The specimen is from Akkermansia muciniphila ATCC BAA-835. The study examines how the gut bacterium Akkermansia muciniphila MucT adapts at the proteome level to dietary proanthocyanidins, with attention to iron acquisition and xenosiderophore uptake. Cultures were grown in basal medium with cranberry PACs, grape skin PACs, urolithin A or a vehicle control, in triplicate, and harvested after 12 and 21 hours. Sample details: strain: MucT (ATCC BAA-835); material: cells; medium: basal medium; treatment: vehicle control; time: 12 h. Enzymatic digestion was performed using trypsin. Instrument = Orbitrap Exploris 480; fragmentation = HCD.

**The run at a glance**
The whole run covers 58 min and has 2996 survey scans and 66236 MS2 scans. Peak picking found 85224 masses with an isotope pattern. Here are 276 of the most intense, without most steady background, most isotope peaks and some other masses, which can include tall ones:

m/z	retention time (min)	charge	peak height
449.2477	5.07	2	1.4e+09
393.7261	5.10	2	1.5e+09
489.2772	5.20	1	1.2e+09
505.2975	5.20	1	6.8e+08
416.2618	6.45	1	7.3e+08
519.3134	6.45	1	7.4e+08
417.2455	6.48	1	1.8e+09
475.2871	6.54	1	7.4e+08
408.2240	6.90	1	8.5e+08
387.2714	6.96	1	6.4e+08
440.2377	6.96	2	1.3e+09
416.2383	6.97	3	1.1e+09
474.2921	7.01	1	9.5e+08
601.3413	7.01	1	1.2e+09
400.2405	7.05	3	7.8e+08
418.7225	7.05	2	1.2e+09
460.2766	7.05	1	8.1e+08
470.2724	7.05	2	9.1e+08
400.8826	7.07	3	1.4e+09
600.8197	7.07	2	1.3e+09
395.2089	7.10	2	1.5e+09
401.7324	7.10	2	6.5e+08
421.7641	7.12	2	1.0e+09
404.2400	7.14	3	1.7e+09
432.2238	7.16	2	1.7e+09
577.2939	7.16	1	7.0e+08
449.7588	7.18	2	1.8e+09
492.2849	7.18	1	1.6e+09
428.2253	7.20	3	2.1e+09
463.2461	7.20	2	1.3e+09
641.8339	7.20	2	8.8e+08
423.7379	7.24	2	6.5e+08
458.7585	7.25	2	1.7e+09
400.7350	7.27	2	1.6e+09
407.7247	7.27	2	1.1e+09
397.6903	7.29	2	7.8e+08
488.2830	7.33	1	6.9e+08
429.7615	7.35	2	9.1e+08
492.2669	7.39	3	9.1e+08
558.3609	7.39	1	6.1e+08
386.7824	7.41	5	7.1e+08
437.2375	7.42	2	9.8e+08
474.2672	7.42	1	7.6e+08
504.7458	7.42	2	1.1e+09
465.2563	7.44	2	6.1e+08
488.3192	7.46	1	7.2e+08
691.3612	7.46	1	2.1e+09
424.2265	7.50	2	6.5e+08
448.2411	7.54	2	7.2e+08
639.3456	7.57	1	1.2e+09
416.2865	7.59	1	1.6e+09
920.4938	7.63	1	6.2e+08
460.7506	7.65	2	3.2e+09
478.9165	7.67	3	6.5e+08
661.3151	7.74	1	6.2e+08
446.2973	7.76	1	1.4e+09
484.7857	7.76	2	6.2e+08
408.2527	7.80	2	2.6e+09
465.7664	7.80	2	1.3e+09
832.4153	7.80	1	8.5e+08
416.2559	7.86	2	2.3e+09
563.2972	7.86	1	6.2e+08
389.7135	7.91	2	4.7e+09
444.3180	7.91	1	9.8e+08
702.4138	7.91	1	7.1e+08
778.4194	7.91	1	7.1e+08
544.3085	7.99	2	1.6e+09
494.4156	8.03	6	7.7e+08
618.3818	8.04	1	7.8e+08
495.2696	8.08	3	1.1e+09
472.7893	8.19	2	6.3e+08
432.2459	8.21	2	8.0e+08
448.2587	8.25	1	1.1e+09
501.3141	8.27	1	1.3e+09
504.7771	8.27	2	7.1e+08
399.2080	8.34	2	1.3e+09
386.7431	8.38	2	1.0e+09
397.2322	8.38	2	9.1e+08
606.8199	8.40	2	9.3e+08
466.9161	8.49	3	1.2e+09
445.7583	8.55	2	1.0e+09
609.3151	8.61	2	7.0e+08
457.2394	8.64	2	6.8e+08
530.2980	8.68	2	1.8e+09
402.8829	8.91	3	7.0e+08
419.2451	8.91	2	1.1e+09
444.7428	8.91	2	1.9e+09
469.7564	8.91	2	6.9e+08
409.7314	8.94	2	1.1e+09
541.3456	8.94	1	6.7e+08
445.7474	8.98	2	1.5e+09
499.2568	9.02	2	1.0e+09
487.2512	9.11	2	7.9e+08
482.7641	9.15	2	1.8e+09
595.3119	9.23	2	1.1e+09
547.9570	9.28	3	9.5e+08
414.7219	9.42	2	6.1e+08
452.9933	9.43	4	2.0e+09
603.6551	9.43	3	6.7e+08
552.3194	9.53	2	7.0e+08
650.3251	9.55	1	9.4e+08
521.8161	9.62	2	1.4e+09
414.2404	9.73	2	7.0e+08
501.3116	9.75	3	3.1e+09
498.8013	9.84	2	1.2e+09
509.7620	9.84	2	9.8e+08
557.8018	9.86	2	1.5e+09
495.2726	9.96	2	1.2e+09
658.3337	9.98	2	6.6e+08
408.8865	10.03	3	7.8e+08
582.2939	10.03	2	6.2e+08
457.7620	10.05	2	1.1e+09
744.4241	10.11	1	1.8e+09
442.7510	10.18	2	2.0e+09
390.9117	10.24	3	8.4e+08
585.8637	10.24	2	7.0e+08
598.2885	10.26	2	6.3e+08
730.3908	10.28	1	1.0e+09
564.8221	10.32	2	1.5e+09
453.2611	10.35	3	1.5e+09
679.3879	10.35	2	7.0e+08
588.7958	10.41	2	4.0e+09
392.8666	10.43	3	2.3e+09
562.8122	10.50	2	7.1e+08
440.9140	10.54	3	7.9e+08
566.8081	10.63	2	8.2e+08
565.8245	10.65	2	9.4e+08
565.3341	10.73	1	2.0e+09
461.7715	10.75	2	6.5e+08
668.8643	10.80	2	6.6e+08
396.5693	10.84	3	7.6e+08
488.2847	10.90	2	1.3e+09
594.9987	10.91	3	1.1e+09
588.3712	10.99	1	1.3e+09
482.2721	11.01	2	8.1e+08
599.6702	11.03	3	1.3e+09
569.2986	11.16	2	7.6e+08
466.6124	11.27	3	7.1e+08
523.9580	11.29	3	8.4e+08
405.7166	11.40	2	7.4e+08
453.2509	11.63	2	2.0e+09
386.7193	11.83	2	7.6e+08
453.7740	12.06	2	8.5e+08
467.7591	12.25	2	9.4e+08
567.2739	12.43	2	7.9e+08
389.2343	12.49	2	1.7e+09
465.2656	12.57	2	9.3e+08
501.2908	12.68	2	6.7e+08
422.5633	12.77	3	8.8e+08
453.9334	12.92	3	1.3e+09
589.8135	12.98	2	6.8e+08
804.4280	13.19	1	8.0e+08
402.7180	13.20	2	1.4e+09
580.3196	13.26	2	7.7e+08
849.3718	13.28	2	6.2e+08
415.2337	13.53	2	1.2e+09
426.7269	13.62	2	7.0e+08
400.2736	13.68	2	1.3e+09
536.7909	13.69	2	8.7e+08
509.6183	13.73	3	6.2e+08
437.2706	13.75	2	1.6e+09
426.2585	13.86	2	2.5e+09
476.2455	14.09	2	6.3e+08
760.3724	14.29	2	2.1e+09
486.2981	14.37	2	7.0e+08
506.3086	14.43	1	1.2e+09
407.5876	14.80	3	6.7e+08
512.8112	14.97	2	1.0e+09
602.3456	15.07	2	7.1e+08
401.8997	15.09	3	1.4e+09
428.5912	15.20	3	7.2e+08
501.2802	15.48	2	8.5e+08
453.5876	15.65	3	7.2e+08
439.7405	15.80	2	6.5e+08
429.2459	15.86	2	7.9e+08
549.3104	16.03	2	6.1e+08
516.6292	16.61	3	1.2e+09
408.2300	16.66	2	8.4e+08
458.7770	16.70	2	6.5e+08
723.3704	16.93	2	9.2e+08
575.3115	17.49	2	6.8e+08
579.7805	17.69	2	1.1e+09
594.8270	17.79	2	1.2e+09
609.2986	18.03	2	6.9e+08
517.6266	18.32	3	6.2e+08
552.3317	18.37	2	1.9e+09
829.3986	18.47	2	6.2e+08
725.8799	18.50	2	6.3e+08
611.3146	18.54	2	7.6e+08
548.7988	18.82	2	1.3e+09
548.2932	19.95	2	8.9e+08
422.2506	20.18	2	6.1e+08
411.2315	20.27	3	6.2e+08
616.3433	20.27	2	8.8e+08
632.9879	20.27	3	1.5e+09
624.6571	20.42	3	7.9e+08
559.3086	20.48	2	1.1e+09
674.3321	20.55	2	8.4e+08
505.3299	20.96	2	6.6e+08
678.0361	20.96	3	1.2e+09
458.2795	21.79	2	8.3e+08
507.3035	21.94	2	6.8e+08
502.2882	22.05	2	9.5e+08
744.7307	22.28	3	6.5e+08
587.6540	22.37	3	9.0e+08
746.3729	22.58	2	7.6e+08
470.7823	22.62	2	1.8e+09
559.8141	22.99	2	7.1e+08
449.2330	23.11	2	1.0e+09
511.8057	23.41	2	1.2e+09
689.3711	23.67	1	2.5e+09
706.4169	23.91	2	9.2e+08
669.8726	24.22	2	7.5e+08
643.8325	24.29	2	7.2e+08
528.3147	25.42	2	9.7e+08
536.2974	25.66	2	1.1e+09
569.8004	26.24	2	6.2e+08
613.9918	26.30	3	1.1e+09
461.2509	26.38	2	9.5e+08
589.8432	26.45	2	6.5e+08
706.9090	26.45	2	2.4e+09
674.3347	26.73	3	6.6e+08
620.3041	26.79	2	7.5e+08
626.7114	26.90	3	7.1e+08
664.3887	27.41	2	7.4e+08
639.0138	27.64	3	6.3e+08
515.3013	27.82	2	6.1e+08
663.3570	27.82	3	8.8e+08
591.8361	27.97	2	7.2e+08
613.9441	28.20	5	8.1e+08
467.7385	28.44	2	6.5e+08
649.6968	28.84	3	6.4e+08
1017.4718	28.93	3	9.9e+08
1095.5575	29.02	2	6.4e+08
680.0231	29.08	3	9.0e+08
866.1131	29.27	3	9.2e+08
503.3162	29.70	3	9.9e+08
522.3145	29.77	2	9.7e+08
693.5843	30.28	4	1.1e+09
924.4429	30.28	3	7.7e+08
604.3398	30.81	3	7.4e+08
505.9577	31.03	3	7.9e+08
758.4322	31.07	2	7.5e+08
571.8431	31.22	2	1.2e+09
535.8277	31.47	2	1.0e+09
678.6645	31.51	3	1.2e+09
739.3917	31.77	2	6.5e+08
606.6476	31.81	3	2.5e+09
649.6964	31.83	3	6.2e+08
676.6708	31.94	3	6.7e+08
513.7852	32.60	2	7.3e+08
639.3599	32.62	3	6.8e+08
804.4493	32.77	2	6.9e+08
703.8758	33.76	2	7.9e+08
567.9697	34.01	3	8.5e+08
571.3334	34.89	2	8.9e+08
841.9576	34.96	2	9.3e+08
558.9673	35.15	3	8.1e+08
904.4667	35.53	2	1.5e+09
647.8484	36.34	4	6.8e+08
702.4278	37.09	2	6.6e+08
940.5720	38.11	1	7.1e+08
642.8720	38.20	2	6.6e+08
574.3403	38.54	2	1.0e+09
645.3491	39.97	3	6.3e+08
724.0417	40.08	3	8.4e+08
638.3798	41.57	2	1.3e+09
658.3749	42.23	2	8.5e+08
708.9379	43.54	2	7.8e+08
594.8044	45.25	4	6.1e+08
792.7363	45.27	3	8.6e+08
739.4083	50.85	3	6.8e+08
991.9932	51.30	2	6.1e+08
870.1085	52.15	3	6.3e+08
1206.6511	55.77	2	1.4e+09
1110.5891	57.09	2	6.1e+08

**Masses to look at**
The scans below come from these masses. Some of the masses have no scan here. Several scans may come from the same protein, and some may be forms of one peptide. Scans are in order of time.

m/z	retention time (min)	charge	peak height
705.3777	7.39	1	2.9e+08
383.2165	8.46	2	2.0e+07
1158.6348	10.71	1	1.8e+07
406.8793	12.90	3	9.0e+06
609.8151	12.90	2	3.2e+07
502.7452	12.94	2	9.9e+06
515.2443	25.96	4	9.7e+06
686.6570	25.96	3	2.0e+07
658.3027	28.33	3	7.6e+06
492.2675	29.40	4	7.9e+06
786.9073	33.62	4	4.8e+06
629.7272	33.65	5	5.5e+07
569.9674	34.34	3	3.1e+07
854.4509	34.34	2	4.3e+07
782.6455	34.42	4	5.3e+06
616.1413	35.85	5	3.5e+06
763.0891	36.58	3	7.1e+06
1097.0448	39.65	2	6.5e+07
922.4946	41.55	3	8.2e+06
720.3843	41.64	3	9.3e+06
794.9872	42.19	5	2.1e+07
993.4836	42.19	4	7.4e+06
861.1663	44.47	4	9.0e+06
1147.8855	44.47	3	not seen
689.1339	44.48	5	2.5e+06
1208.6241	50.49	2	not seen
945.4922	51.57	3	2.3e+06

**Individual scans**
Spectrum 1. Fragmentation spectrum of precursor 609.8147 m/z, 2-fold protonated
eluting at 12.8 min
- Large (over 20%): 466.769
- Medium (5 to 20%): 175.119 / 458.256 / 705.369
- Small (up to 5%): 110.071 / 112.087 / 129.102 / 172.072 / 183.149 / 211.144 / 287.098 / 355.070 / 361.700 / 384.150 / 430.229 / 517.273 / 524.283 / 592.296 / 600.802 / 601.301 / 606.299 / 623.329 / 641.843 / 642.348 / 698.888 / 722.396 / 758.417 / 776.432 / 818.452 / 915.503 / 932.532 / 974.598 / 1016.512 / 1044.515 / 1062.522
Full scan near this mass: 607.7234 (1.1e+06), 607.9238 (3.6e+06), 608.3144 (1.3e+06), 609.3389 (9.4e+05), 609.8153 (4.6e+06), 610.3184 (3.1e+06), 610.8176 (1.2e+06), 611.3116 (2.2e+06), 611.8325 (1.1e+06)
Putative IDs:
1) GNDPIVYRER	secure
Peak annotations:
112.087 Imm-R-NH3
172.072 b2
175.119 y1
183.149 PI-CO internal
211.144 PI internal
287.098 b3
361.700 y5++
384.150 b4
458.256 y7-NH3++
466.769 y7++
524.283 y8++
601.301 precursor-NH3++
606.299 y4-NH3
623.329 y4
705.369 y5-NH3
722.396 y5
758.417 PIVYRE internal
818.452 y6-NH3
915.503 y7-NH3
932.532 y7
1016.512 a9
1044.515 b9

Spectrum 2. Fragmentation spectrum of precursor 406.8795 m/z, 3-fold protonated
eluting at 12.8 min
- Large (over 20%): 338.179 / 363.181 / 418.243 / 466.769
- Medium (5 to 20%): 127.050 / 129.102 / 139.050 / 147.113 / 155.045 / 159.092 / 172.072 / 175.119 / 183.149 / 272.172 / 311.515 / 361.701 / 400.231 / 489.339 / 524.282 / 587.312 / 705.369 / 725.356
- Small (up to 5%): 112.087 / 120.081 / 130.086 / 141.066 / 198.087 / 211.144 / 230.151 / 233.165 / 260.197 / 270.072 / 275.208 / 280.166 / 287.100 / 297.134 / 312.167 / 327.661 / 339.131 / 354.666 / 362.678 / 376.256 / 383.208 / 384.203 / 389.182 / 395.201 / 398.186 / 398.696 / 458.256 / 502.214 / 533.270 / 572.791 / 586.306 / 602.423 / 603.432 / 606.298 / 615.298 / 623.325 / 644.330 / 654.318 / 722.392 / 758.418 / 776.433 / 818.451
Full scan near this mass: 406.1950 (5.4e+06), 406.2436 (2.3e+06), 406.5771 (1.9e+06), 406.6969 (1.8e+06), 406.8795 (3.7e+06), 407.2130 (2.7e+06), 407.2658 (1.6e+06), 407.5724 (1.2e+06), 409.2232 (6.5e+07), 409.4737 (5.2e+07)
Same neutral mass as scan 1, in a different charge state and at about the same time. Shared peaks include scan 1's b2, b3, y1, y4, y5, y5++, y7++ and y8++.
Putative IDs:
1) GNDPIVYRER	secure
Peak annotations:
112.087 Imm-R-NH3
155.045 b2-NH3
172.072 b2
175.119 y1
183.149 PI-CO internal
211.144 PI internal
270.072 b3-NH3
287.100 b3
311.515 y7+++
312.167 y4++
361.701 y5++
418.243 y6++
458.256 y7-NH3++
466.769 y7++
524.282 y8++
572.791 y9-NH3++
606.298 y4-NH3
623.325 y4
705.369 y5-NH3
722.392 y5
758.418 PIVYRE internal
818.451 y6-NH3
Likely co-fragmented peptide: DKEEILLTKK (3+, m/z 406.24): y1 147.113, y2 275.208, y3 376.256, y4 489.339, b4 502.214, y5 602.423, b5 615.298

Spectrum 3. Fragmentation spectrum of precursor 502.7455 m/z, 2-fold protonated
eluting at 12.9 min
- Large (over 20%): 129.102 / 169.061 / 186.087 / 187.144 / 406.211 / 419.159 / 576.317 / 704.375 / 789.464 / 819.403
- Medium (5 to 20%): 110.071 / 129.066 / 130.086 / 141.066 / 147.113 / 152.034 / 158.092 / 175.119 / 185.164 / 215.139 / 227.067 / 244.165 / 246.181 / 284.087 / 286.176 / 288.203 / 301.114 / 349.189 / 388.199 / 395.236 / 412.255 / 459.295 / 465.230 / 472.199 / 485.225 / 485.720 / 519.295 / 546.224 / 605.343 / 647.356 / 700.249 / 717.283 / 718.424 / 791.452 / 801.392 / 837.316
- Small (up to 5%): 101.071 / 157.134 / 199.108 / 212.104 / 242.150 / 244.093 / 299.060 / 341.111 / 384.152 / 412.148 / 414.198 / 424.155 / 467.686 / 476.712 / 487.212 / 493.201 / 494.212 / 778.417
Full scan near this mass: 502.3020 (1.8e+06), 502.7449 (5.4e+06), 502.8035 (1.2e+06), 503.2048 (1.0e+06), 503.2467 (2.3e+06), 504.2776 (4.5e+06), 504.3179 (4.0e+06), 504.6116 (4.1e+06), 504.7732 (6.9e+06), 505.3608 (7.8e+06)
Putative IDs:
1) GQDGAGIGCVK	secure
Peak annotations:
101.071 Imm-Q
129.066 GA internal
129.102 y1-H2O
130.086 y1-NH3
147.113 y1
158.092 a2
169.061 b2-NH3
186.087 b2
242.150 AGI internal
244.093 QD internal
246.181 y2
284.087 b3-NH3
301.114 b3
341.111 b4-NH3
349.189 y3
388.199 y4-H2O
406.211 y4
412.148 b5-NH3
465.230 y10-H2O++
519.295 y5
576.317 y6
647.356 y7
704.375 y8
801.392 y9-H2O
819.403 y9

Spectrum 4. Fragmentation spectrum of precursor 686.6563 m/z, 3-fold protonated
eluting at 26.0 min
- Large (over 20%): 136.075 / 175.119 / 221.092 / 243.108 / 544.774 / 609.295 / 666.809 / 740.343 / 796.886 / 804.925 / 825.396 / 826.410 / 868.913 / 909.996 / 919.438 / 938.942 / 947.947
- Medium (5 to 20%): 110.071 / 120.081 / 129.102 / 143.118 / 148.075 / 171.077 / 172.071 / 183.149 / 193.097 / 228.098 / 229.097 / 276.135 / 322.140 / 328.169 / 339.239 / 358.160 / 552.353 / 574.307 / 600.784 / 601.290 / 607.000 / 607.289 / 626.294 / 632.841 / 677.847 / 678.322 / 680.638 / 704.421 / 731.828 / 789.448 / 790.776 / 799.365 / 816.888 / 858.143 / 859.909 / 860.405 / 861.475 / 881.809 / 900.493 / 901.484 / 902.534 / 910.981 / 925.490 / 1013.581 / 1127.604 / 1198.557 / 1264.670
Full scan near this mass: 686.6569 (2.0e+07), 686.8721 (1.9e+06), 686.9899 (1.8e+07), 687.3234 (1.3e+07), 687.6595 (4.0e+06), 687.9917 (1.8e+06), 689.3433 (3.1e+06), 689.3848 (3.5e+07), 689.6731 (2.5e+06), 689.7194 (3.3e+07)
Putative IDs:
1) YGTSGLFDEGSCHPYLRR	secure
Peak annotations:
110.071 Imm-H
120.081 Imm-F
136.075 Imm-Y
175.119 y1
193.097 a2
221.092 b2
322.140 b3
544.774 y9++
600.784 y10-NH3++
601.290 y10-NH3++ iso1
609.295 y10++
666.809 y11++
704.421 y5
731.828 y12-NH3++
740.343 y12++
796.886 y13++
816.888 y14-NH3++
825.396 y14++
859.909 y15-H2O++
860.405 y15-NH3++
868.913 y15++
919.438 y16++
938.942 y17-H2O++
947.947 y17++

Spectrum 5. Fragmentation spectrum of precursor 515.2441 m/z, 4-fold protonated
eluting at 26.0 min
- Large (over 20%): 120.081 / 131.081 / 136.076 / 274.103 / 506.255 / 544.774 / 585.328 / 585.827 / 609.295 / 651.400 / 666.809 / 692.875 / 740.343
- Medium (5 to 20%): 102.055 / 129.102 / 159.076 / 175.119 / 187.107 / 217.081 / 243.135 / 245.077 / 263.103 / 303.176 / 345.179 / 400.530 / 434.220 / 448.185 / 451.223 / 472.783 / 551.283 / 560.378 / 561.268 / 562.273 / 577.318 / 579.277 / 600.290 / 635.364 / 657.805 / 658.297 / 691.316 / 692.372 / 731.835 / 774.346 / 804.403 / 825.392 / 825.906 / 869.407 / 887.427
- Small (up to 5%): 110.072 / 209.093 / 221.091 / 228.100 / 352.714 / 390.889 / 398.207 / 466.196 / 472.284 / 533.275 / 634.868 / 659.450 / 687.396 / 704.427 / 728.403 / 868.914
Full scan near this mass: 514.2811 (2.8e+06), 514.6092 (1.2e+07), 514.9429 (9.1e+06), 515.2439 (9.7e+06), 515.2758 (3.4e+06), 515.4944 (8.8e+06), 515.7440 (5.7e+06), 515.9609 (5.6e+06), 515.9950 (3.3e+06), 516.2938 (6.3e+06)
The same neutral mass as scan 4, at another charge and at about the same time. The peaks in common include that scan's y1, y5, y9++, y10++, y11++, y12++, y14++ and y15++.
Putative IDs:
1) YGTSGLFDEGSCHPYLRR	secure
Peak annotations:
102.055 Imm-E
110.072 Imm-H
120.081 Imm-F
131.081 GT-CO internal
136.076 Imm-Y
159.076 GT internal
175.119 y1
221.091 b2
263.103 FD internal
274.103 EGS internal
352.714 y5++
448.185 b5-H2O
466.196 b5
544.774 y9++
551.283 a6
561.268 b6-H2O
579.277 b6
600.290 y10-H2O++
609.295 y10++
657.805 y11-H2O++
658.297 y11-NH3++
666.809 y11++
687.396 y5-NH3
704.427 y5
731.835 y12-NH3++
740.343 y12++
825.392 y14++
868.914 y15++
Likely co-fragmented peptide: DEPRFELVSVVKK (3+, m/z 515.96): b2 245.077, y5 560.378, y6 659.450, b6 774.346, b7 887.427

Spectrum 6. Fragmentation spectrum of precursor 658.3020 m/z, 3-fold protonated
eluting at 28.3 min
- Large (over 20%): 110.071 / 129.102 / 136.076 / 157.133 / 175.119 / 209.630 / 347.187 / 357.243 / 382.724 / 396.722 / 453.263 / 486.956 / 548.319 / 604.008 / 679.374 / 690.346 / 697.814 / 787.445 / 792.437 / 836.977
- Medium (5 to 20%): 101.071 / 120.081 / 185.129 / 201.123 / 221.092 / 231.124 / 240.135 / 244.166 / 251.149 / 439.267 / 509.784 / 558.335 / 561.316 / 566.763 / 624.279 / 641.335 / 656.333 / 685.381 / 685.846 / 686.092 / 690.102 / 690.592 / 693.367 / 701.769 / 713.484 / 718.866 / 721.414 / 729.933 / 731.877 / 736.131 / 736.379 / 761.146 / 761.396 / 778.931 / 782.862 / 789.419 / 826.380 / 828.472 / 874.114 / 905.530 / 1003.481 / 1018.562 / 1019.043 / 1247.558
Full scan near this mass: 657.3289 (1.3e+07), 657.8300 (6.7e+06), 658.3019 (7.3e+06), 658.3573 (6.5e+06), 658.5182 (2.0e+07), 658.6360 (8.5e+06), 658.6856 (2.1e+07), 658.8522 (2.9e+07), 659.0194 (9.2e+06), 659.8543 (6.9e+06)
Against scan 4, this peptide measures about 85.06 Da lighter. Shared peaks include scan 4's b2 and y1. Moved by the same mass, divided by the ion's charge: that scan's y10++ to 566.763 (y9++ here), y11++ to 624.279 (y10++ here), y12++ to 697.814 (y11++ here), y14++ to 782.862 (y13++ here), y15++ to 826.380 (y14++ here).
Putative IDs:
1) YGTSGLFDEGSC(+71.04)HPYLR	favoured
Peak annotations:
110.071 Imm-H
120.081 Imm-F
136.076 Imm-Y
175.119 y1
221.092 b2
548.319 y4
566.763 y9++
624.279 y10++
685.381 y5
697.814 y11++
782.862 y13++
826.380 y14++
1003.481 y8
1247.558 y10

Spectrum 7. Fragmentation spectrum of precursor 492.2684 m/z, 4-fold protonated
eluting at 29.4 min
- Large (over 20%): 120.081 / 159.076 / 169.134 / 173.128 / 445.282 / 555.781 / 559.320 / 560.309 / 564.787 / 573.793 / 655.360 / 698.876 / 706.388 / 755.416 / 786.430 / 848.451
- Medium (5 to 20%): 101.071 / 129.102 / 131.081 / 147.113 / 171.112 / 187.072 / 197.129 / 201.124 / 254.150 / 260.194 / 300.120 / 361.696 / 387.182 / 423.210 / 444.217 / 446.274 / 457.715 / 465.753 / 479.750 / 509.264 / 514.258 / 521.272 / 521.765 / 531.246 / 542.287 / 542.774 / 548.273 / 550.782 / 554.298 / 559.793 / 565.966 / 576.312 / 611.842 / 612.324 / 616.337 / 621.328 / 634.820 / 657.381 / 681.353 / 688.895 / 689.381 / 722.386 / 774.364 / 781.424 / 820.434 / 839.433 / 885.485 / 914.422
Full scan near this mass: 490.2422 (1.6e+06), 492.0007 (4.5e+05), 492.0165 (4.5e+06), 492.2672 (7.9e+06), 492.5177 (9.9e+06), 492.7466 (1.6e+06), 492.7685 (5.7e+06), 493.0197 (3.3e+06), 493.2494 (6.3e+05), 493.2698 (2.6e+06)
Putative IDs:
1) TRDASKDALTSIFNGQIK via the M+1 peak	secure
Peak annotations:
101.071 Imm-Q
120.081 Imm-F
129.102 y1-H2O
147.113 y1
260.194 y2
423.210 b8++
444.217 b4
445.282 y4
479.750 b9++
521.272 b10-H2O++
521.765 b10-NH3++
531.246 b5
542.287 y5-NH3
559.320 y5
564.787 b11-H2O++
573.793 b11++
621.328 b12-H2O++
706.388 y6
774.364 b7

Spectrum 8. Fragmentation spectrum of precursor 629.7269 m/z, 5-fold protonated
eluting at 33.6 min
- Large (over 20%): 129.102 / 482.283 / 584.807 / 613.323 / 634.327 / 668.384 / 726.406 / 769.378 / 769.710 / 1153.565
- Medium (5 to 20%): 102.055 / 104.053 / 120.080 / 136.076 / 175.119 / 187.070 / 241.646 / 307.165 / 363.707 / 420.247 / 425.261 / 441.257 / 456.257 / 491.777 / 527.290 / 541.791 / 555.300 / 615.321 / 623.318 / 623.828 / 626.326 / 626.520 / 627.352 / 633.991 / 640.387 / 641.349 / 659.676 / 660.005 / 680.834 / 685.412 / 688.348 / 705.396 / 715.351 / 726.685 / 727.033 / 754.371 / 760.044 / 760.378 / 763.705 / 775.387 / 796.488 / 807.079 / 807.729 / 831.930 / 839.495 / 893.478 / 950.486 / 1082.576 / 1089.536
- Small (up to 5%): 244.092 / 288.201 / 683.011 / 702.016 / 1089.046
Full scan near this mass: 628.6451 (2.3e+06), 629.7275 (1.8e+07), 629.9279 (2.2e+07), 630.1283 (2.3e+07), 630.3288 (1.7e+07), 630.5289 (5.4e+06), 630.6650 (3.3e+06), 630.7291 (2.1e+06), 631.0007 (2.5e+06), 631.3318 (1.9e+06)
Putative IDs:
1) RGQVNLKDAADIKNNFDYGGEILMGHLR	secure
Peak annotations:
102.055 Imm-E
104.053 Imm-M
120.080 Imm-F
136.076 Imm-Y
175.119 y1
187.070 DA internal
241.646 y4++
244.092 GGE internal
288.201 y2
307.165 y5++
363.707 y6++
420.247 y7++
425.261 y3
441.257 b4
456.257 b8++
482.283 y4
491.777 b9++
527.290 b10++
541.791 y10++
555.300 b5
584.807 b11++
613.323 y5
623.318 y11++
626.326 precursor-NH3^5
633.991 b17+++
634.327 b17+++ iso1
640.387 a6
641.349 b12++
659.676 y17+++
660.005 y17+++ iso1
668.384 b6
680.834 y12++
688.348 b18+++
705.396 b13++
726.406 y6
754.371 y13++
769.378 b21+++
769.710 b21+++ iso1
796.488 b7
807.079 b22+++
839.495 y7
950.486 b17++
1082.576 y10
1089.046 b20++
1153.565 b21++

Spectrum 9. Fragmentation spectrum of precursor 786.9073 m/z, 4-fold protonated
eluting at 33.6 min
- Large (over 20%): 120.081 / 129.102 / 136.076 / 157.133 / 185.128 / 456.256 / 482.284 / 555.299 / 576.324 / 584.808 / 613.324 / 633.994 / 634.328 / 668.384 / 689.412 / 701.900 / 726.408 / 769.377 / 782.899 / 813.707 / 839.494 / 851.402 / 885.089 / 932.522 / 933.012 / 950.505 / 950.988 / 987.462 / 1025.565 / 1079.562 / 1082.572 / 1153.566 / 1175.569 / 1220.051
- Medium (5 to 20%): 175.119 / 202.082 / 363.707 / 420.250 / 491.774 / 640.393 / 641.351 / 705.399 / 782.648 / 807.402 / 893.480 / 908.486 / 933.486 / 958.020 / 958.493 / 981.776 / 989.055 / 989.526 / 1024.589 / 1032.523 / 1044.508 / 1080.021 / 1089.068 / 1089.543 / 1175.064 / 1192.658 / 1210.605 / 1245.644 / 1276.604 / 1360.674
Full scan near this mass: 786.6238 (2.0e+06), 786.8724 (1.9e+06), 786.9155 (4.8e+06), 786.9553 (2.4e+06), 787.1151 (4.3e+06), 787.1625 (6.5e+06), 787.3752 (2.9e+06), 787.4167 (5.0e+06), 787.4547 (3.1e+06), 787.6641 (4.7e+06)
The same neutral mass as scan 8, at another charge and at about the same time. The peaks in common include scan 8's y1, y4, y5, y6, y6++, y7, y7++ and y10.
Putative IDs:
1) RGQVNLKDAADIKNNFDYGGEILMGHLR	secure
Peak annotations:
120.081 Imm-F
136.076 Imm-Y
175.119 y1
363.707 y6++
420.250 y7++
456.256 b8++
482.284 y4
491.774 b9++
555.299 b5
584.808 b11++
613.324 y5
633.994 b17+++
634.328 b17+++ iso1
640.393 a6
641.351 b12++
668.384 b6
705.399 b13++
726.408 y6
769.377 b21+++
782.648 precursor-NH3++++
782.899 precursor-NH3++++ iso1
839.494 y7
1025.565 y9
1082.572 y10
1153.566 b21++
1175.064 y21++
1175.569 y21++ iso1
1245.644 y11
1360.674 y12

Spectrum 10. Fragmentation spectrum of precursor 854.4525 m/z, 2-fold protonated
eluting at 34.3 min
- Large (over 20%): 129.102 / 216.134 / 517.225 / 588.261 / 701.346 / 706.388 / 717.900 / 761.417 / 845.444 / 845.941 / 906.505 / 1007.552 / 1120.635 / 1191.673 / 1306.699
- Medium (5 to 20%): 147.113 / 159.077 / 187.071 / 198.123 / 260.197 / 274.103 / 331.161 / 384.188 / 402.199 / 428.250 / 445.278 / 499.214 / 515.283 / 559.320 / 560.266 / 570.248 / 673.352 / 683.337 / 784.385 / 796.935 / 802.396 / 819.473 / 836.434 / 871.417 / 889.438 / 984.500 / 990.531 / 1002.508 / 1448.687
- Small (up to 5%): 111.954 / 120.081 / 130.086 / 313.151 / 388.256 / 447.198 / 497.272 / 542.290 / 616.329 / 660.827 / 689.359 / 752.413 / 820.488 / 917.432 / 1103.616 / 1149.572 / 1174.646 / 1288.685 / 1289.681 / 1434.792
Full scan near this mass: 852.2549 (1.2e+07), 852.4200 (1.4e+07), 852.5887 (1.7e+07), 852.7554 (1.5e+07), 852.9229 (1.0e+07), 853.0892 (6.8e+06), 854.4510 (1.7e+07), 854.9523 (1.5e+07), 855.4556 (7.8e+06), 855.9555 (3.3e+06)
Putative IDs:
1) DASKDALTSIFNGQIK	secure
Peak annotations:
120.081 Imm-F
129.102 y1-H2O
130.086 y1-NH3
147.113 y1
159.077 a2
187.071 b2
198.123 SK-H2O internal
216.134 SK internal
260.197 y2
274.103 b3
313.151 SKD-H2O internal
331.161 SKD internal
384.188 b4-H2O
388.256 y3
402.199 b4
428.250 y4-NH3
445.278 y4
447.198 FNGQ internal
499.214 b5-H2O
517.225 b5
542.290 y5-NH3
559.320 y5
560.266 a6
570.248 b6-H2O
588.261 b6
660.827 b13++
673.352 a7
683.337 b7-H2O
689.359 y6-NH3
701.346 b7
706.388 y6
717.900 y13++
752.413 y14-H2O++
761.417 y14++
784.385 b8-H2O
796.935 y15++
802.396 b8
819.473 y7
845.444 precursor-H2O++
845.941 precursor-NH3++
871.417 b9-H2O
906.505 y8
984.500 b10-H2O
990.531 y9-NH3
1002.508 b10
1007.552 y9
1103.616 y10-NH3
1120.635 y10
1149.572 b11
1174.646 y11-NH3
1191.673 y11
1288.685 y12-H2O
1289.681 y12-NH3
1306.699 y12
1434.792 y13

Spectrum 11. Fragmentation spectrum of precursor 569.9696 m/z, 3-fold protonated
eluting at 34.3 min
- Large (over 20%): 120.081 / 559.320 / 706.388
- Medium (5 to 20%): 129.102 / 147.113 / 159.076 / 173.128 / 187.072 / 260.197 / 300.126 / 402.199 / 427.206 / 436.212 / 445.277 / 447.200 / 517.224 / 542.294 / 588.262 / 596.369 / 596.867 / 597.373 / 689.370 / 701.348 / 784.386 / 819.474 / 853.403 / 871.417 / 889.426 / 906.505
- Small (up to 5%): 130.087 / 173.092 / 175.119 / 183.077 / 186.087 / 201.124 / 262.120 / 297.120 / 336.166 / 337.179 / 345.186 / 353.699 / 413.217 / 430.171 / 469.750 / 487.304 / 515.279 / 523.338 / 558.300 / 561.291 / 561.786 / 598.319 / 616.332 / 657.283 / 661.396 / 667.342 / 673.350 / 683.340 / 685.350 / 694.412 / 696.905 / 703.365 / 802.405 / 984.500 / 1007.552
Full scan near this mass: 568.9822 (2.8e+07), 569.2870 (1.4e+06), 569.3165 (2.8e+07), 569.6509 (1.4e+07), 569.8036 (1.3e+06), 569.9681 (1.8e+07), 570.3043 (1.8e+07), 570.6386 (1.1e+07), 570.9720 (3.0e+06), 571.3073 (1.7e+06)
The same neutral mass as scan 10, in a different charge state and at about the same time. Recurring here: that scan's y1, y2, y4, y5, y6, y7, y8 and y9.
Putative IDs:
1) DASKDALTSIFNGQIK	secure
Peak annotations:
120.081 Imm-F
129.102 y1-H2O
130.087 y1-NH3
147.113 y1
159.076 a2
173.128 SI-CO internal
186.087 GQ internal
187.072 b2
201.124 SI internal
260.197 y2
262.120 FN internal
345.186 y6-NH3++
353.699 y6++
402.199 b4
413.217 NGQI internal
436.212 b9-H2O++
445.277 y4
447.200 FNGQ internal
517.224 b5
542.294 y5-NH3
559.320 y5
588.262 b6
673.350 a7
683.340 b7-H2O
701.348 b7
706.388 y6
784.386 b8-H2O
819.474 y7
871.417 b9-H2O
889.426 b9
906.505 y8
984.500 b10-H2O
1007.552 y9

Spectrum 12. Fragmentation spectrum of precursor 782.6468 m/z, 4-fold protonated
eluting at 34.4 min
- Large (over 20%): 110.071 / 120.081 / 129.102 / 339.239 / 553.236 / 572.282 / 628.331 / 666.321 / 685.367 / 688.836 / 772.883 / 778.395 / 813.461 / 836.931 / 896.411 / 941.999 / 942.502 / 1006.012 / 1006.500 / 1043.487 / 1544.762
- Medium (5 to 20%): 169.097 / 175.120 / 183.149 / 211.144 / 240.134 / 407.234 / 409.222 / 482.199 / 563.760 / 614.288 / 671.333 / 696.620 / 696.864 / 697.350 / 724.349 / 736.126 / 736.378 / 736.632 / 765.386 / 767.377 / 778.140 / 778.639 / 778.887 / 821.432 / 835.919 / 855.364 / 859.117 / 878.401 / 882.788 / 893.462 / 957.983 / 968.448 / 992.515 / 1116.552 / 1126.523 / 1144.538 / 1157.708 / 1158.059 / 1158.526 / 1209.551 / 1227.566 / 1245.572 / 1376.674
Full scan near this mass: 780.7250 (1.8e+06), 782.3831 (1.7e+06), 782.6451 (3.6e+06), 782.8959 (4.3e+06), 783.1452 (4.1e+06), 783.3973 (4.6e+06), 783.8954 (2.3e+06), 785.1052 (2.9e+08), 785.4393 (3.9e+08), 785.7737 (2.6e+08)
Putative IDs:
1) ADGTHAITEFTTPLKPAPCSFEKIYFSR	secure
Peak annotations:
110.071 Imm-H
120.081 Imm-F
169.097 PA internal
175.120 y1
183.149 PL-CO internal
211.144 PL internal
339.239 PLK internal
407.234 y6++
409.222 y3
482.199 b5
553.236 b6
563.760 b11-H2O++
572.282 y4
614.288 b12-H2O++
628.331 y16+++
666.321 b7
685.367 y5
688.836 y11++
724.349 y12++
736.126 y26++++
736.378 y26++++ iso1
736.632 y26++++ iso2
767.377 b8
772.883 y13++
778.140 precursor-H2O++++
778.395 precursor-NH3++++
778.639 precursor-NH3++++ iso1
778.887 precursor-NH3++++ iso2
813.461 y6
821.432 y21+++
836.931 y14++
859.117 y22+++
878.401 b9-H2O
882.788 y23+++
893.462 y15++
896.411 b9
941.999 y16++
942.502 y7
992.515 y17++
1043.487 b10
1126.523 b11-H2O
1144.538 b11
1158.059 b22++
1227.566 b12-H2O
1245.572 b12
1376.674 y11
1544.762 y13

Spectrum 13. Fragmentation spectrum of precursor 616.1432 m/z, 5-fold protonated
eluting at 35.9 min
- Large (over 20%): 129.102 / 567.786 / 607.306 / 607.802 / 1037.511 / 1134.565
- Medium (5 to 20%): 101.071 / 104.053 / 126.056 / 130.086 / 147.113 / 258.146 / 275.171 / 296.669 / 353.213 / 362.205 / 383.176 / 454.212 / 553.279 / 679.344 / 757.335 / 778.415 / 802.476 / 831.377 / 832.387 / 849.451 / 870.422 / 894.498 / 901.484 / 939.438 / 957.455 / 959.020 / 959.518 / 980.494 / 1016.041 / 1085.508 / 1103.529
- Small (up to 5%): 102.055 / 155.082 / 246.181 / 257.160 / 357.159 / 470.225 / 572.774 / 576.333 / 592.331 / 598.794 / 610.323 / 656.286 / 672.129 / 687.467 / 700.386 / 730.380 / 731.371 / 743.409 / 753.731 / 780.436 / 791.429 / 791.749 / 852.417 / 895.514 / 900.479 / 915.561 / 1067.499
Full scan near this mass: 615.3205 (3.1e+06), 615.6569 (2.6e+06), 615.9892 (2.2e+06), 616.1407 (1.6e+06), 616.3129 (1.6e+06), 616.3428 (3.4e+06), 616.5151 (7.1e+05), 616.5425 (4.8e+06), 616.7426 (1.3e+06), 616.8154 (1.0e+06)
Putative IDs:
1) RVHAQLLEALRNGTLDENMLDSAILKR	probable
Peak annotations:
101.071 Imm-Q
102.055 Imm-E
104.053 Imm-M
296.669 b5++
353.213 b6++
592.331 b5
753.731 y20+++
780.436 b14++
791.429 y21+++
802.476 y7
894.498 b16++
915.561 y8
959.020 b17++
959.518 b17++ iso1
1016.041 b18++

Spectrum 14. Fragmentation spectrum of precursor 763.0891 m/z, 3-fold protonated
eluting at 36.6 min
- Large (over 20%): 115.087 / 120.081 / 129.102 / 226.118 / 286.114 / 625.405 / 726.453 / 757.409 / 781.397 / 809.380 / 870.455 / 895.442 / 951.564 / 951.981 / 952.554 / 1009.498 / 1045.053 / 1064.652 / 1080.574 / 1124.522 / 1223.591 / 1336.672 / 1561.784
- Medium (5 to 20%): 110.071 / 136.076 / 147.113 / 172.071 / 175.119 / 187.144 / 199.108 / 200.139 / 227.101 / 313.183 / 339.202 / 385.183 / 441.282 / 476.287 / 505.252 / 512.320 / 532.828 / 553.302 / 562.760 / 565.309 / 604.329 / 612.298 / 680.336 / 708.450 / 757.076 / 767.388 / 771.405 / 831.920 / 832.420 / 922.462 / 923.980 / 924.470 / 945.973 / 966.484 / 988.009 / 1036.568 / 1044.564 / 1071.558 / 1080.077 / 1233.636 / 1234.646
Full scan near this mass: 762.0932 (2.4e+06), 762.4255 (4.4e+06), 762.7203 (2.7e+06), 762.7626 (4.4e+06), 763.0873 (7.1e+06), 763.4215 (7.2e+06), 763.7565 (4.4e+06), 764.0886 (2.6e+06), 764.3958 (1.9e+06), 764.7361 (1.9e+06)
Putative IDs:
1) KALGAALTPQIVDSLEDRFDK	probable
Peak annotations:
120.081 Imm-F
129.102 y1-H2O
147.113 y1
199.108 TP internal
200.139 b2
226.118 PQ internal
339.202 PQI internal
441.282 b5
476.287 b10++
505.252 y8++
512.320 b6
532.828 b11++
553.302 PQIVD internal
562.760 y9++
565.309 y4
612.298 y10++
625.405 b7
680.336 y5
726.453 b8
757.076 precursor-H2O+++
757.409 precursor-NH3+++
781.397 y13++
809.380 y6
831.920 y14++
832.420 y14++ iso1
922.462 y7
923.980 y16++
951.564 b10
988.009 y18++
1009.498 y8
1044.564 y19++
1064.652 b11
1071.558 y20-NH3++
1080.077 y20++
1080.574 y20++ iso1
1124.522 y9
1223.591 y10
1336.672 y11
1561.784 y13
Likely co-fragmented peptide: NGNVYPTHGLGPIAQYMNLAR (3+, m/z 762.72): b2 172.071, y1 175.119, b3 286.114, b4 385.183, y6 767.388, y7 895.442, y8 966.484, y11 1233.636

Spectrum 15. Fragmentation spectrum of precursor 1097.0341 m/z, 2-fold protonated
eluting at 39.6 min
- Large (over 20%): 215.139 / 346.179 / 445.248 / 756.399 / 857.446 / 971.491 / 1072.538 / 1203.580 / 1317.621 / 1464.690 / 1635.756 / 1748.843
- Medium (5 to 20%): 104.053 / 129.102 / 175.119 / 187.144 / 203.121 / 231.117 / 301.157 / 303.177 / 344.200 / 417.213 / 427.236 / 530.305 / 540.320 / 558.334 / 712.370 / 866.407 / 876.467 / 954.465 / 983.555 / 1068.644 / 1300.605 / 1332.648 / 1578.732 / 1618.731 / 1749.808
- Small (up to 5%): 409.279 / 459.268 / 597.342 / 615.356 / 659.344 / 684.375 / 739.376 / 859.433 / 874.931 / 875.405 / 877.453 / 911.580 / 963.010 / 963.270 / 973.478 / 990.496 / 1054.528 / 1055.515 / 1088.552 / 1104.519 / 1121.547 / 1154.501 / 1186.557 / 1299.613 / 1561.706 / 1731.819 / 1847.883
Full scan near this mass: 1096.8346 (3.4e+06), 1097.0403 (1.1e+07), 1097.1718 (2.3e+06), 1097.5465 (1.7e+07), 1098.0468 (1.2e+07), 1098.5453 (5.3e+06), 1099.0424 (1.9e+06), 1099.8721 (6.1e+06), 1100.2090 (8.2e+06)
Putative IDs:
1) TLMVLGNFNMTNTPELNQR	probable
Peak annotations:
104.053 Imm-M
175.119 y1
187.144 a2
203.121 MV-CO internal
215.139 b2
231.117 MV internal
303.177 y2
344.200 LMV internal
346.179 b3
427.236 b4-H2O
445.248 b4
530.305 y4
540.320 b5-H2O
558.334 b5
597.342 b6-H2O
615.356 b6
659.344 y5
712.370 b7-NH3
739.376 y6-NH3
756.399 y6
857.446 y7
859.433 b8-NH3
866.407 y15-NH3++
876.467 b8
954.465 y8-NH3
971.491 y8
973.478 b9-NH3
1054.528 y9-H2O
1055.515 y9-NH3
1072.538 y9
1104.519 b10-NH3
1121.547 b10
1186.557 y10-NH3
1203.580 y10
1299.613 y11-H2O
1300.605 y11-NH3
1317.621 y11
1464.690 y12
1561.706 y13-NH3
1578.732 y13
1618.731 y14-NH3
1635.756 y14
1731.819 y15-NH3
1748.843 y15

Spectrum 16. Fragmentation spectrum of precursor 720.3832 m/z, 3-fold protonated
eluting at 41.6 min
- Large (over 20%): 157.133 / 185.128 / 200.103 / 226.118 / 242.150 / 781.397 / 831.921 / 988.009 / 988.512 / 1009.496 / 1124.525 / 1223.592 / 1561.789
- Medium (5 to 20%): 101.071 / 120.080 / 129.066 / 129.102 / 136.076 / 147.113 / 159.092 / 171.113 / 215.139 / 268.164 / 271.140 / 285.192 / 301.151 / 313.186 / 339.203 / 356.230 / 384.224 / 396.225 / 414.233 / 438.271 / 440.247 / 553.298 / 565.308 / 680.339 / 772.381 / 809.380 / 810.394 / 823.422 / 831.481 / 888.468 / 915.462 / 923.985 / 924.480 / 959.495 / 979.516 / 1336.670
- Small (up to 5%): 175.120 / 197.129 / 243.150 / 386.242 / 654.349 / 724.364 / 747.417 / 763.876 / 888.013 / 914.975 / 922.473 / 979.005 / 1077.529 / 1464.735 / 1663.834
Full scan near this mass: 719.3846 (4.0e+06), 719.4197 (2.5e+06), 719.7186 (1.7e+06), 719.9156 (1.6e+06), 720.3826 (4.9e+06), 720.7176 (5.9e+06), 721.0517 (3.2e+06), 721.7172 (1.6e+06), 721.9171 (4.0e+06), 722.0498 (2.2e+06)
Compared with scan 14, this peptide measures about 128.12 Da lighter. Recurring here: that scan's y9, y10, y11, y13, y13++, y14++, y16++ and y18++.
Putative IDs:
1) ALGAALTPQIVDSLEDRFDK	secure
Peak annotations:
101.071 Imm-Q
120.080 Imm-F
129.066 GA internal
129.102 y1-H2O
147.113 y1
157.133 a2
171.113 LG internal
185.128 b2
197.129 LT-H2O internal
200.103 GAA internal
215.139 LT internal
226.118 PQ internal
242.150 b3
285.192 a4
313.186 b4
339.203 PQI internal
356.230 a5
384.224 b5
438.271 PQIV internal
440.247 LTPQ internal
553.298 PQIVD internal
565.308 y4
680.339 y5
724.364 y12-NH3++
781.397 y13++
809.380 y6
831.921 y14++
888.468 y15++
914.975 y16-H2O++
915.462 y16-NH3++
922.473 y7
923.985 y16++
924.480 y16++ iso1
959.495 y17++
979.005 y18-H2O++
988.009 y18++
988.512 y18++ iso1
1009.496 y8
1124.525 y9
1223.592 y10
1336.670 y11
1464.735 y12
1561.789 y13

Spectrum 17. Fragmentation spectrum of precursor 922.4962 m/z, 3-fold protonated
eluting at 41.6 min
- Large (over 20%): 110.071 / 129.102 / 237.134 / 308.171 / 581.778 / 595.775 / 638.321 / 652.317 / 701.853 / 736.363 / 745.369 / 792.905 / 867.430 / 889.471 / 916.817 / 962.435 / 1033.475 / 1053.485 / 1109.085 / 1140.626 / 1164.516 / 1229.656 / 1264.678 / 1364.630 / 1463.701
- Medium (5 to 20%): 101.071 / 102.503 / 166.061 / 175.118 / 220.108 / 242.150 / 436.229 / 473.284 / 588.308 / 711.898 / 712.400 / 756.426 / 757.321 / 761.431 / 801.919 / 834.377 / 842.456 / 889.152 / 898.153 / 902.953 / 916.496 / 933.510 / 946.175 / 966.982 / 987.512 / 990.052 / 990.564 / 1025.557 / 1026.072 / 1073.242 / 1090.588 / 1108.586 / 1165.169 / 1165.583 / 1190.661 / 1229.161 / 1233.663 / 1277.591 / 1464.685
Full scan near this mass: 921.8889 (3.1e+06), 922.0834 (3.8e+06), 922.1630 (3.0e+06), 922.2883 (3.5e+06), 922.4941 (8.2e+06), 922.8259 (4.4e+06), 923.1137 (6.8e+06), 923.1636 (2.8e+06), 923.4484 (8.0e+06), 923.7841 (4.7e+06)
Putative IDs:
1) VHAQLLEALRNGTLDENMLDSAILK via the M+1 peak	uncertain
Peak annotations:
101.071 Imm-Q
110.071 Imm-H
129.102 y1-H2O
237.134 b2
308.171 b3
436.229 b4
916.496 precursor-NH3+++
987.512 y18++
1108.586 y20++
1109.085 y20++ iso1
1229.161 y22++
1229.656 y22++ iso1
1264.678 y23++

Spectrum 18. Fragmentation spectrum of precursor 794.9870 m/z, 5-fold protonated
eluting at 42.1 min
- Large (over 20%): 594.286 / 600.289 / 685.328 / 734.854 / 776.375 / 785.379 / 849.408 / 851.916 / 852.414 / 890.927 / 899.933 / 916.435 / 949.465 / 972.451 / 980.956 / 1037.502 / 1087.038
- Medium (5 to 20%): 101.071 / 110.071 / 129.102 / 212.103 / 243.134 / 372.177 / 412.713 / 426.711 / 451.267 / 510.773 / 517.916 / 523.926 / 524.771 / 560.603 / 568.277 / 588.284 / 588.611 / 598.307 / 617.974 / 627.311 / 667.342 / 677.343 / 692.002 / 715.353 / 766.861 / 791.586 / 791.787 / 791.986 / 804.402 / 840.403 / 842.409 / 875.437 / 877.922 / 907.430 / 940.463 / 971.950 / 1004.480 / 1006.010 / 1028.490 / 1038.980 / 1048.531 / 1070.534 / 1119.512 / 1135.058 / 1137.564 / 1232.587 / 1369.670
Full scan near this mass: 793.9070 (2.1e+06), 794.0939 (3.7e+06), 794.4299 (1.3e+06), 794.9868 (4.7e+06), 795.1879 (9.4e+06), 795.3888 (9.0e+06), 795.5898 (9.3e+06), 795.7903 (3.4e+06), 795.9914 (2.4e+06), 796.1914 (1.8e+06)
Putative IDs:
1) MIERGQHPVFGTDTQTVLEEIGYHLDEAHTDLYR	secure
Peak annotations:
101.071 Imm-Q
110.071 Imm-H
243.134 IE internal
372.177 LEE internal
426.711 b7++
451.267 y3
523.926 b14+++
524.771 b9++
568.277 y14+++
598.307 b10++
600.289 b16+++
667.342 y5
677.343 b12++
685.328 y11++
692.002 y17+++
715.353 b6
734.854 b13++
766.861 y12++
776.375 b14-H2O++
785.379 b14++
791.586 precursor-NH3^5
791.787 precursor-NH3^5 iso1
791.986 precursor-NH3^5 iso2
804.402 y6
840.403 b15-H2O++
849.408 b15++
851.916 y14++
852.414 b7
875.437 y7
890.927 b16-H2O++
899.933 b16++
907.430 y15-H2O++
916.435 y15++
940.463 b17-H2O++
949.465 b8
971.950 y16-H2O++
972.451 y16-NH3++
980.956 y16++
1004.480 y8
1006.010 b18++
1028.490 y17-H2O++
1037.502 y17++
1048.531 b9
1070.534 b19++
1087.038 y18++
1119.512 y9
1135.058 b20++
1137.564 y19++
1232.587 y10
1369.670 y11

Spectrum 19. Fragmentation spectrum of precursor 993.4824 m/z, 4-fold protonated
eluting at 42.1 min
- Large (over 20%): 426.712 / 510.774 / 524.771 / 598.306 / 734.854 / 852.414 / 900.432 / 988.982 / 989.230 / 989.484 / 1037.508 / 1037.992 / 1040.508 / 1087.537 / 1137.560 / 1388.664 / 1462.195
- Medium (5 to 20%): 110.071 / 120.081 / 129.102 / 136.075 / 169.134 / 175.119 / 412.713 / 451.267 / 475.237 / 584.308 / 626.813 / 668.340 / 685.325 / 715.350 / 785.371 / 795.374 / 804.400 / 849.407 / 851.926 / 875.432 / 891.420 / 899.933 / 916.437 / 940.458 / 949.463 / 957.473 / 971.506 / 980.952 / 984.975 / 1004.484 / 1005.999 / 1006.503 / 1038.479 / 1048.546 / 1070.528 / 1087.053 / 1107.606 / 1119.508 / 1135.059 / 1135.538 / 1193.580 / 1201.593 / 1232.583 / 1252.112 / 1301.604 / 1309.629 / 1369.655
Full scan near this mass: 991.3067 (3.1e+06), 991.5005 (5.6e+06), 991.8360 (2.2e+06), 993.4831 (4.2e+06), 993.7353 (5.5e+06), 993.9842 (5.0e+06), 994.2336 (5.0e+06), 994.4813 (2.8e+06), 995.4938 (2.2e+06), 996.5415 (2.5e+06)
The same neutral mass as scan 18, at another charge and at about the same time. The peaks in common include that scan's y11, y11++, y14++, y15++, y16++, y17++, y18++ and y19++.
Putative IDs:
1) MIERGQHPVFGTDTQTVLEEIGYHLDEAHTDLYR	secure
Peak annotations:
110.071 Imm-H
120.081 Imm-F
136.075 Imm-Y
175.119 y1
426.712 b7++
451.267 y3
475.237 b8++
524.771 b9++
598.306 b10++
626.813 b11++
668.340 b12-H2O++
685.325 y11++
715.350 b6
734.854 b13++
785.371 b14++
795.374 y13++
804.400 y6
849.407 b15++
851.926 y14++
852.414 b7
875.432 y7
891.420 b16-NH3++
899.933 b16++
900.432 b16++ iso1
916.437 y15++
940.458 b17-H2O++
949.463 b8
980.952 y16++
988.982 precursor-H2O++++
989.230 precursor-NH3++++
989.484 precursor-NH3++++ iso1
1004.484 y8
1005.999 b18++
1006.503 b18++ iso1
1037.508 y17++
1040.508 y27+++
1048.546 b9
1070.528 b19++
1087.053 y18++
1119.508 y9
1135.059 b20++
1137.560 y19++
1201.593 y20++
1232.583 y10
1252.112 y21++
1309.629 y22++
1369.655 y11
1388.664 y24++
1462.195 y25++

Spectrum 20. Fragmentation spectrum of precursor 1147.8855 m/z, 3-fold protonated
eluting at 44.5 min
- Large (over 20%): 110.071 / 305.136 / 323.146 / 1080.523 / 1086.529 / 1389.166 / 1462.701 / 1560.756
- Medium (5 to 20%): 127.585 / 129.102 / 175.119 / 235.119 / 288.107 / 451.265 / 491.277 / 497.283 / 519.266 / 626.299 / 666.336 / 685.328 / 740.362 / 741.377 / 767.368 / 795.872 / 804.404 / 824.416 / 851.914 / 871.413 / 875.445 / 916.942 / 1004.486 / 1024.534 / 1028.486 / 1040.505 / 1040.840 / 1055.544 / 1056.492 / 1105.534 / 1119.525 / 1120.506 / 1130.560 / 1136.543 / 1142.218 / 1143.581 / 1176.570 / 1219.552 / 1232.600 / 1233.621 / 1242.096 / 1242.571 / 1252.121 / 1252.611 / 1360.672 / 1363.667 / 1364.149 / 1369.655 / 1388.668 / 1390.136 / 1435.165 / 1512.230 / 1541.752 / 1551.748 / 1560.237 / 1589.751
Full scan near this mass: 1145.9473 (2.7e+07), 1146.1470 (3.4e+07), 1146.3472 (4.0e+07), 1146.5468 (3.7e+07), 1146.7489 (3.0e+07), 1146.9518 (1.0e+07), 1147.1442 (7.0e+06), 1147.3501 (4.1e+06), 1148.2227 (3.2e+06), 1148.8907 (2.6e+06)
Relative to scan 18, the neutral mass is about 529.26 Da lighter. The peaks in common include scan 18's y6, y7, y8, y9, y10, y11, y11++ and y14++. Shifted by that mass, divided by the ion's charge: that scan's b7 to 323.146 (b3 here), b9 to 519.266 (b5 here), b18++ to 741.377 (b14++ here).
Putative IDs:
1) GQHPVFGTDTQTVLEEIGYHLDEAHTDLYR	secure
Peak annotations:
110.071 Imm-H
175.119 y1
235.119 HP internal
305.136 b3-H2O
323.146 b3
451.265 y3
491.277 a5
519.266 b5
626.299 b12-H2O++
666.336 b6
685.328 y11++
741.377 b14++
804.404 y6
824.416 b8
851.914 y14++
875.445 y7
1004.486 y8
1028.486 b19-NH3++
1040.505 y27+++
1040.840 y27+++ iso1
1105.534 b20++
1119.525 y9
1142.218 precursor-NH3+++
1232.600 y10
1252.121 y21++
1369.655 y11
1388.668 y24++
1389.166 y24++ iso1
1551.748 y27-NH3++
1560.237 y27++
1589.751 y13

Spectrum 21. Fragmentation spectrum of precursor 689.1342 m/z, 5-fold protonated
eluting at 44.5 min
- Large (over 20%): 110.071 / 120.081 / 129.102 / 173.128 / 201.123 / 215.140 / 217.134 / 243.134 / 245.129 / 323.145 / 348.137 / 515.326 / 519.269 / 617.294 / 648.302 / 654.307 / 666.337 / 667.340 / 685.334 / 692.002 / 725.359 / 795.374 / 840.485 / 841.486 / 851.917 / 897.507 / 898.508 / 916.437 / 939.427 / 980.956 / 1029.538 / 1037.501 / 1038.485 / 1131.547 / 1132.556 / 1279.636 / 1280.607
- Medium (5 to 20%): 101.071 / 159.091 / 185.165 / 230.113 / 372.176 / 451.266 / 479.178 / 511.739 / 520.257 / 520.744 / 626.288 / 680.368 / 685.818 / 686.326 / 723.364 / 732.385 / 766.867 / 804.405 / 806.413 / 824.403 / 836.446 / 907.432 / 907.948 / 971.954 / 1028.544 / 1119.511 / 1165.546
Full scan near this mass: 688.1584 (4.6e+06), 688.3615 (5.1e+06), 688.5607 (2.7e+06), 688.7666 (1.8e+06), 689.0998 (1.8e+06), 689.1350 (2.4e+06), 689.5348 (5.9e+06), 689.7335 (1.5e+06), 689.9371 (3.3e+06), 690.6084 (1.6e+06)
Same neutral mass as scan 20, in a different charge state and at about the same time. Shared peaks include scan 20's b5, b6, b8, y3, y6, y9, y11++ and y14++.
Putative IDs:
1) GQHPVFGTDTQTVLEEIGYHLDEAHTDLYR	secure
Peak annotations:
101.071 Imm-Q
110.071 Imm-H
120.081 Imm-F
173.128 TV-CO internal
201.123 TV internal
215.140 LE-CO internal
230.113 TQ internal
243.134 LE internal
323.145 b3
372.176 LEE internal
451.266 y3
511.739 b10-H2O++
519.269 b5
520.744 b10++
617.294 PVFGTD internal
626.288 b12-H2O++
654.307 y16+++
666.337 b6
667.340 y5
685.334 y11++
692.002 y17+++
723.364 b7
766.867 y12++
795.374 y13++
804.405 y6
824.403 b8
851.917 y14++
907.432 y15-H2O++
916.437 y15++
939.427 b9
971.954 y16-H2O++
980.956 y16++
1037.501 y17++
1119.511 y9

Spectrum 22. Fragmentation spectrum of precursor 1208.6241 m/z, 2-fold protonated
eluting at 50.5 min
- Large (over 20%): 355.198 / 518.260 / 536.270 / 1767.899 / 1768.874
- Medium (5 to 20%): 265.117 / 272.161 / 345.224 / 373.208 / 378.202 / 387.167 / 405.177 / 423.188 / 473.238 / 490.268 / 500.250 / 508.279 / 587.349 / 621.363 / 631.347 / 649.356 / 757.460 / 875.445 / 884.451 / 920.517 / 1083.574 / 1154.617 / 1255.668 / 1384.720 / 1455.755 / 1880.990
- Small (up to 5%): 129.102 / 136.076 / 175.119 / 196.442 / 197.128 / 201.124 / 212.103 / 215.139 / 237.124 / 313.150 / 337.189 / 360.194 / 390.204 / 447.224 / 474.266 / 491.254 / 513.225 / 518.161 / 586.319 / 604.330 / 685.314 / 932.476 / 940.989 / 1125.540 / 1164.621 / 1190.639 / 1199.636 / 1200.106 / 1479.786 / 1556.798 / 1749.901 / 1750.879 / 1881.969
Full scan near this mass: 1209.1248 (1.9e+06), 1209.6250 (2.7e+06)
Putative IDs:
1) SAITYIPNTAETAYYGLLEGLR	secure
Peak annotations:
136.076 Imm-Y
175.119 y1
197.128 IT-H2O internal
212.103 PN internal
215.139 IT internal
237.124 TY-CO internal
265.117 TY internal
272.161 b3
313.150 PNT internal
345.224 y3
355.198 b4-H2O
360.194 ITY-H2O internal
373.208 b4
378.202 ITY internal
474.266 y4
508.279 a5
518.260 b5-H2O
536.270 b5
587.349 y5
621.363 a6
631.347 b6-H2O
649.356 b6
757.460 y7
875.445 y16-H2O++
884.451 y16++
920.517 y8
932.476 y17-NH3++
940.989 y17++
1083.574 y9
1154.617 y10
1200.106 precursor-NH3++
1255.668 y11
1384.720 y12
1455.755 y13
1556.798 y14
1749.901 y16-H2O
1750.879 y16-NH3
1767.899 y16
1880.990 y17

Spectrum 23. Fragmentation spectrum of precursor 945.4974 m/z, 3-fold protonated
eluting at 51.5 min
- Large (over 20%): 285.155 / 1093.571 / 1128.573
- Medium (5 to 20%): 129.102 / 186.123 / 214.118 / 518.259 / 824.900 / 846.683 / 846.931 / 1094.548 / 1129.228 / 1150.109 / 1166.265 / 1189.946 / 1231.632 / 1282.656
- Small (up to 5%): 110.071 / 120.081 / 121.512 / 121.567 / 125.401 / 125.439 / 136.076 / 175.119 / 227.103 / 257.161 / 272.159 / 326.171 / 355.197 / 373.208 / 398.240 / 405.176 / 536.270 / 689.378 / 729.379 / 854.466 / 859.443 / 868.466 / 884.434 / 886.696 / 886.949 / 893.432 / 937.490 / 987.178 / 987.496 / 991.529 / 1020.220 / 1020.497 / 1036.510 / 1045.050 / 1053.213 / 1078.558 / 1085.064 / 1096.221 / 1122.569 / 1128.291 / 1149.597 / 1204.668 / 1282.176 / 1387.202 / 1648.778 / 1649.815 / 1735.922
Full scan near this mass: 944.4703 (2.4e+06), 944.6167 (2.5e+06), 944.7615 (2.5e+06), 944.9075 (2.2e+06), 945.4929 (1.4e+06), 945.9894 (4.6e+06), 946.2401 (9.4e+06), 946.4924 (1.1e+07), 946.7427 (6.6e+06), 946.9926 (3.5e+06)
Compared with scan 22, the neutral mass is about 418.24 Da heavier. Recurring here: that scan's b3, b4, b5 and y1. Moved by the same mass, divided by the ion's charge: scan 22's y16++ to 1093.571 (y19++ here), y17++ to 1150.109 (y20++ here).
Putative IDs:
1) SAITYIPNTAETAYYGLLEGLRVYR	probable
Peak annotations:
136.076 Imm-Y
175.119 y1
272.159 b3
355.197 b4-H2O
373.208 b4
518.259 b5-H2O
536.270 b5
937.490 y16++
1036.510 y18-NH3++
1045.050 y18++
1085.064 y19-NH3++
1093.571 y19++
1150.109 y20++
1231.632 y21++
1282.176 y22++
Likely co-fragmented peptide: NVAIPEVVADYIGRLVNATHPGESEASGGVKYGASPR (4+, m/z 945.99): b2 214.118, b3 285.155, b4 398.240, y10 991.529, y11 1078.558, y12 1149.597

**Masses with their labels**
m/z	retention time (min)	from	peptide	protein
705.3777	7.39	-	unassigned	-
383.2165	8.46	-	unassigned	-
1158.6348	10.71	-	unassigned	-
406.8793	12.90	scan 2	GNDPIVYRER	Glutamine amidotransferase class-II (B2UNI4)
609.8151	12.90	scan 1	GNDPIVYRER	Glutamine amidotransferase class-II (B2UNI4)
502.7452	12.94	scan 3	GQDGAGIGCVK	Glutamine amidotransferase class-II (B2UNI4)
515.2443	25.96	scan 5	YGTSGLFDEGSCHPYLRR	Glutamine amidotransferase class-II (B2UNI4)
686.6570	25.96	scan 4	YGTSGLFDEGSCHPYLRR	Glutamine amidotransferase class-II (B2UNI4)
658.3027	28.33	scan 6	YGTSGLFDEGSC(+71.04)HPYLR (uncertain)	Glutamine amidotransferase class-II (B2UNI4), if the peptide is right
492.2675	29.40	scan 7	TRDASKDALTSIFNGQIK via the M+1 peak	Glutamine amidotransferase class-II (B2UNI4)
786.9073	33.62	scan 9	RGQVNLKDAADIKNNFDYGGEILMGHLR	Glutamine amidotransferase class-II (B2UNI4)
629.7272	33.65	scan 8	RGQVNLKDAADIKNNFDYGGEILMGHLR	Glutamine amidotransferase class-II (B2UNI4)
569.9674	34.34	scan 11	DASKDALTSIFNGQIK	Glutamine amidotransferase class-II (B2UNI4)
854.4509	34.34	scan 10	DASKDALTSIFNGQIK	Glutamine amidotransferase class-II (B2UNI4)
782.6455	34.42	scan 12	ADGTHAITEFTTPLKPAPCSFEKIYFSR	Glutamine amidotransferase class-II (B2UNI4)
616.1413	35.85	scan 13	RVHAQLLEALRNGTLDENMLDSAILKR	Glutamine amidotransferase class-II (B2UNI4)
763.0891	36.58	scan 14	KALGAALTPQIVDSLEDRFDK	Glutamine amidotransferase class-II (B2UNI4)
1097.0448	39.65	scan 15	TLMVLGNFNMTNTPELNQR	Glutamine amidotransferase class-II (B2UNI4)
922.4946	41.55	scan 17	VHAQLLEALRNGTLDENMLDSAILK via the M+1 peak (uncertain)	Glutamine amidotransferase class-II (B2UNI4), if the peptide is right
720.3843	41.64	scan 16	ALGAALTPQIVDSLEDRFDK	Glutamine amidotransferase class-II (B2UNI4)
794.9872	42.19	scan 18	MIERGQHPVFGTDTQTVLEEIGYHLDEAHTDLYR	Glutamine amidotransferase class-II (B2UNI4)
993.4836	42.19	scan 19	MIERGQHPVFGTDTQTVLEEIGYHLDEAHTDLYR	Glutamine amidotransferase class-II (B2UNI4)
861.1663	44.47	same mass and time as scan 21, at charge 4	GQHPVFGTDTQTVLEEIGYHLDEAHTDLYR	Glutamine amidotransferase class-II (B2UNI4)
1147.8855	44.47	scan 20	GQHPVFGTDTQTVLEEIGYHLDEAHTDLYR	Glutamine amidotransferase class-II (B2UNI4)
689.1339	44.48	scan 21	GQHPVFGTDTQTVLEEIGYHLDEAHTDLYR	Glutamine amidotransferase class-II (B2UNI4)
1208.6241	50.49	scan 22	SAITYIPNTAETAYYGLLEGLR	Glutamine amidotransferase class-II (B2UNI4)
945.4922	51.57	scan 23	SAITYIPNTAETAYYGLLEGLRVYR	Glutamine amidotransferase class-II (B2UNI4)

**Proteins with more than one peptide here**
- Scans 1, 2, 3, 4, 5, 7, 8, 9, 10, 11, 12, 13, 14, 15, 16, 18, 19, 20, 21, 22 and 23: 15 peptides of Glutamine amidotransferase class-II (Amuc_0458, B2UNI4). These scans cover residues 48-58, 71-88, 96-141, 148-200, 302-385 and 388-414 of its 639 residues. Scans 6 and 17 may belong here too.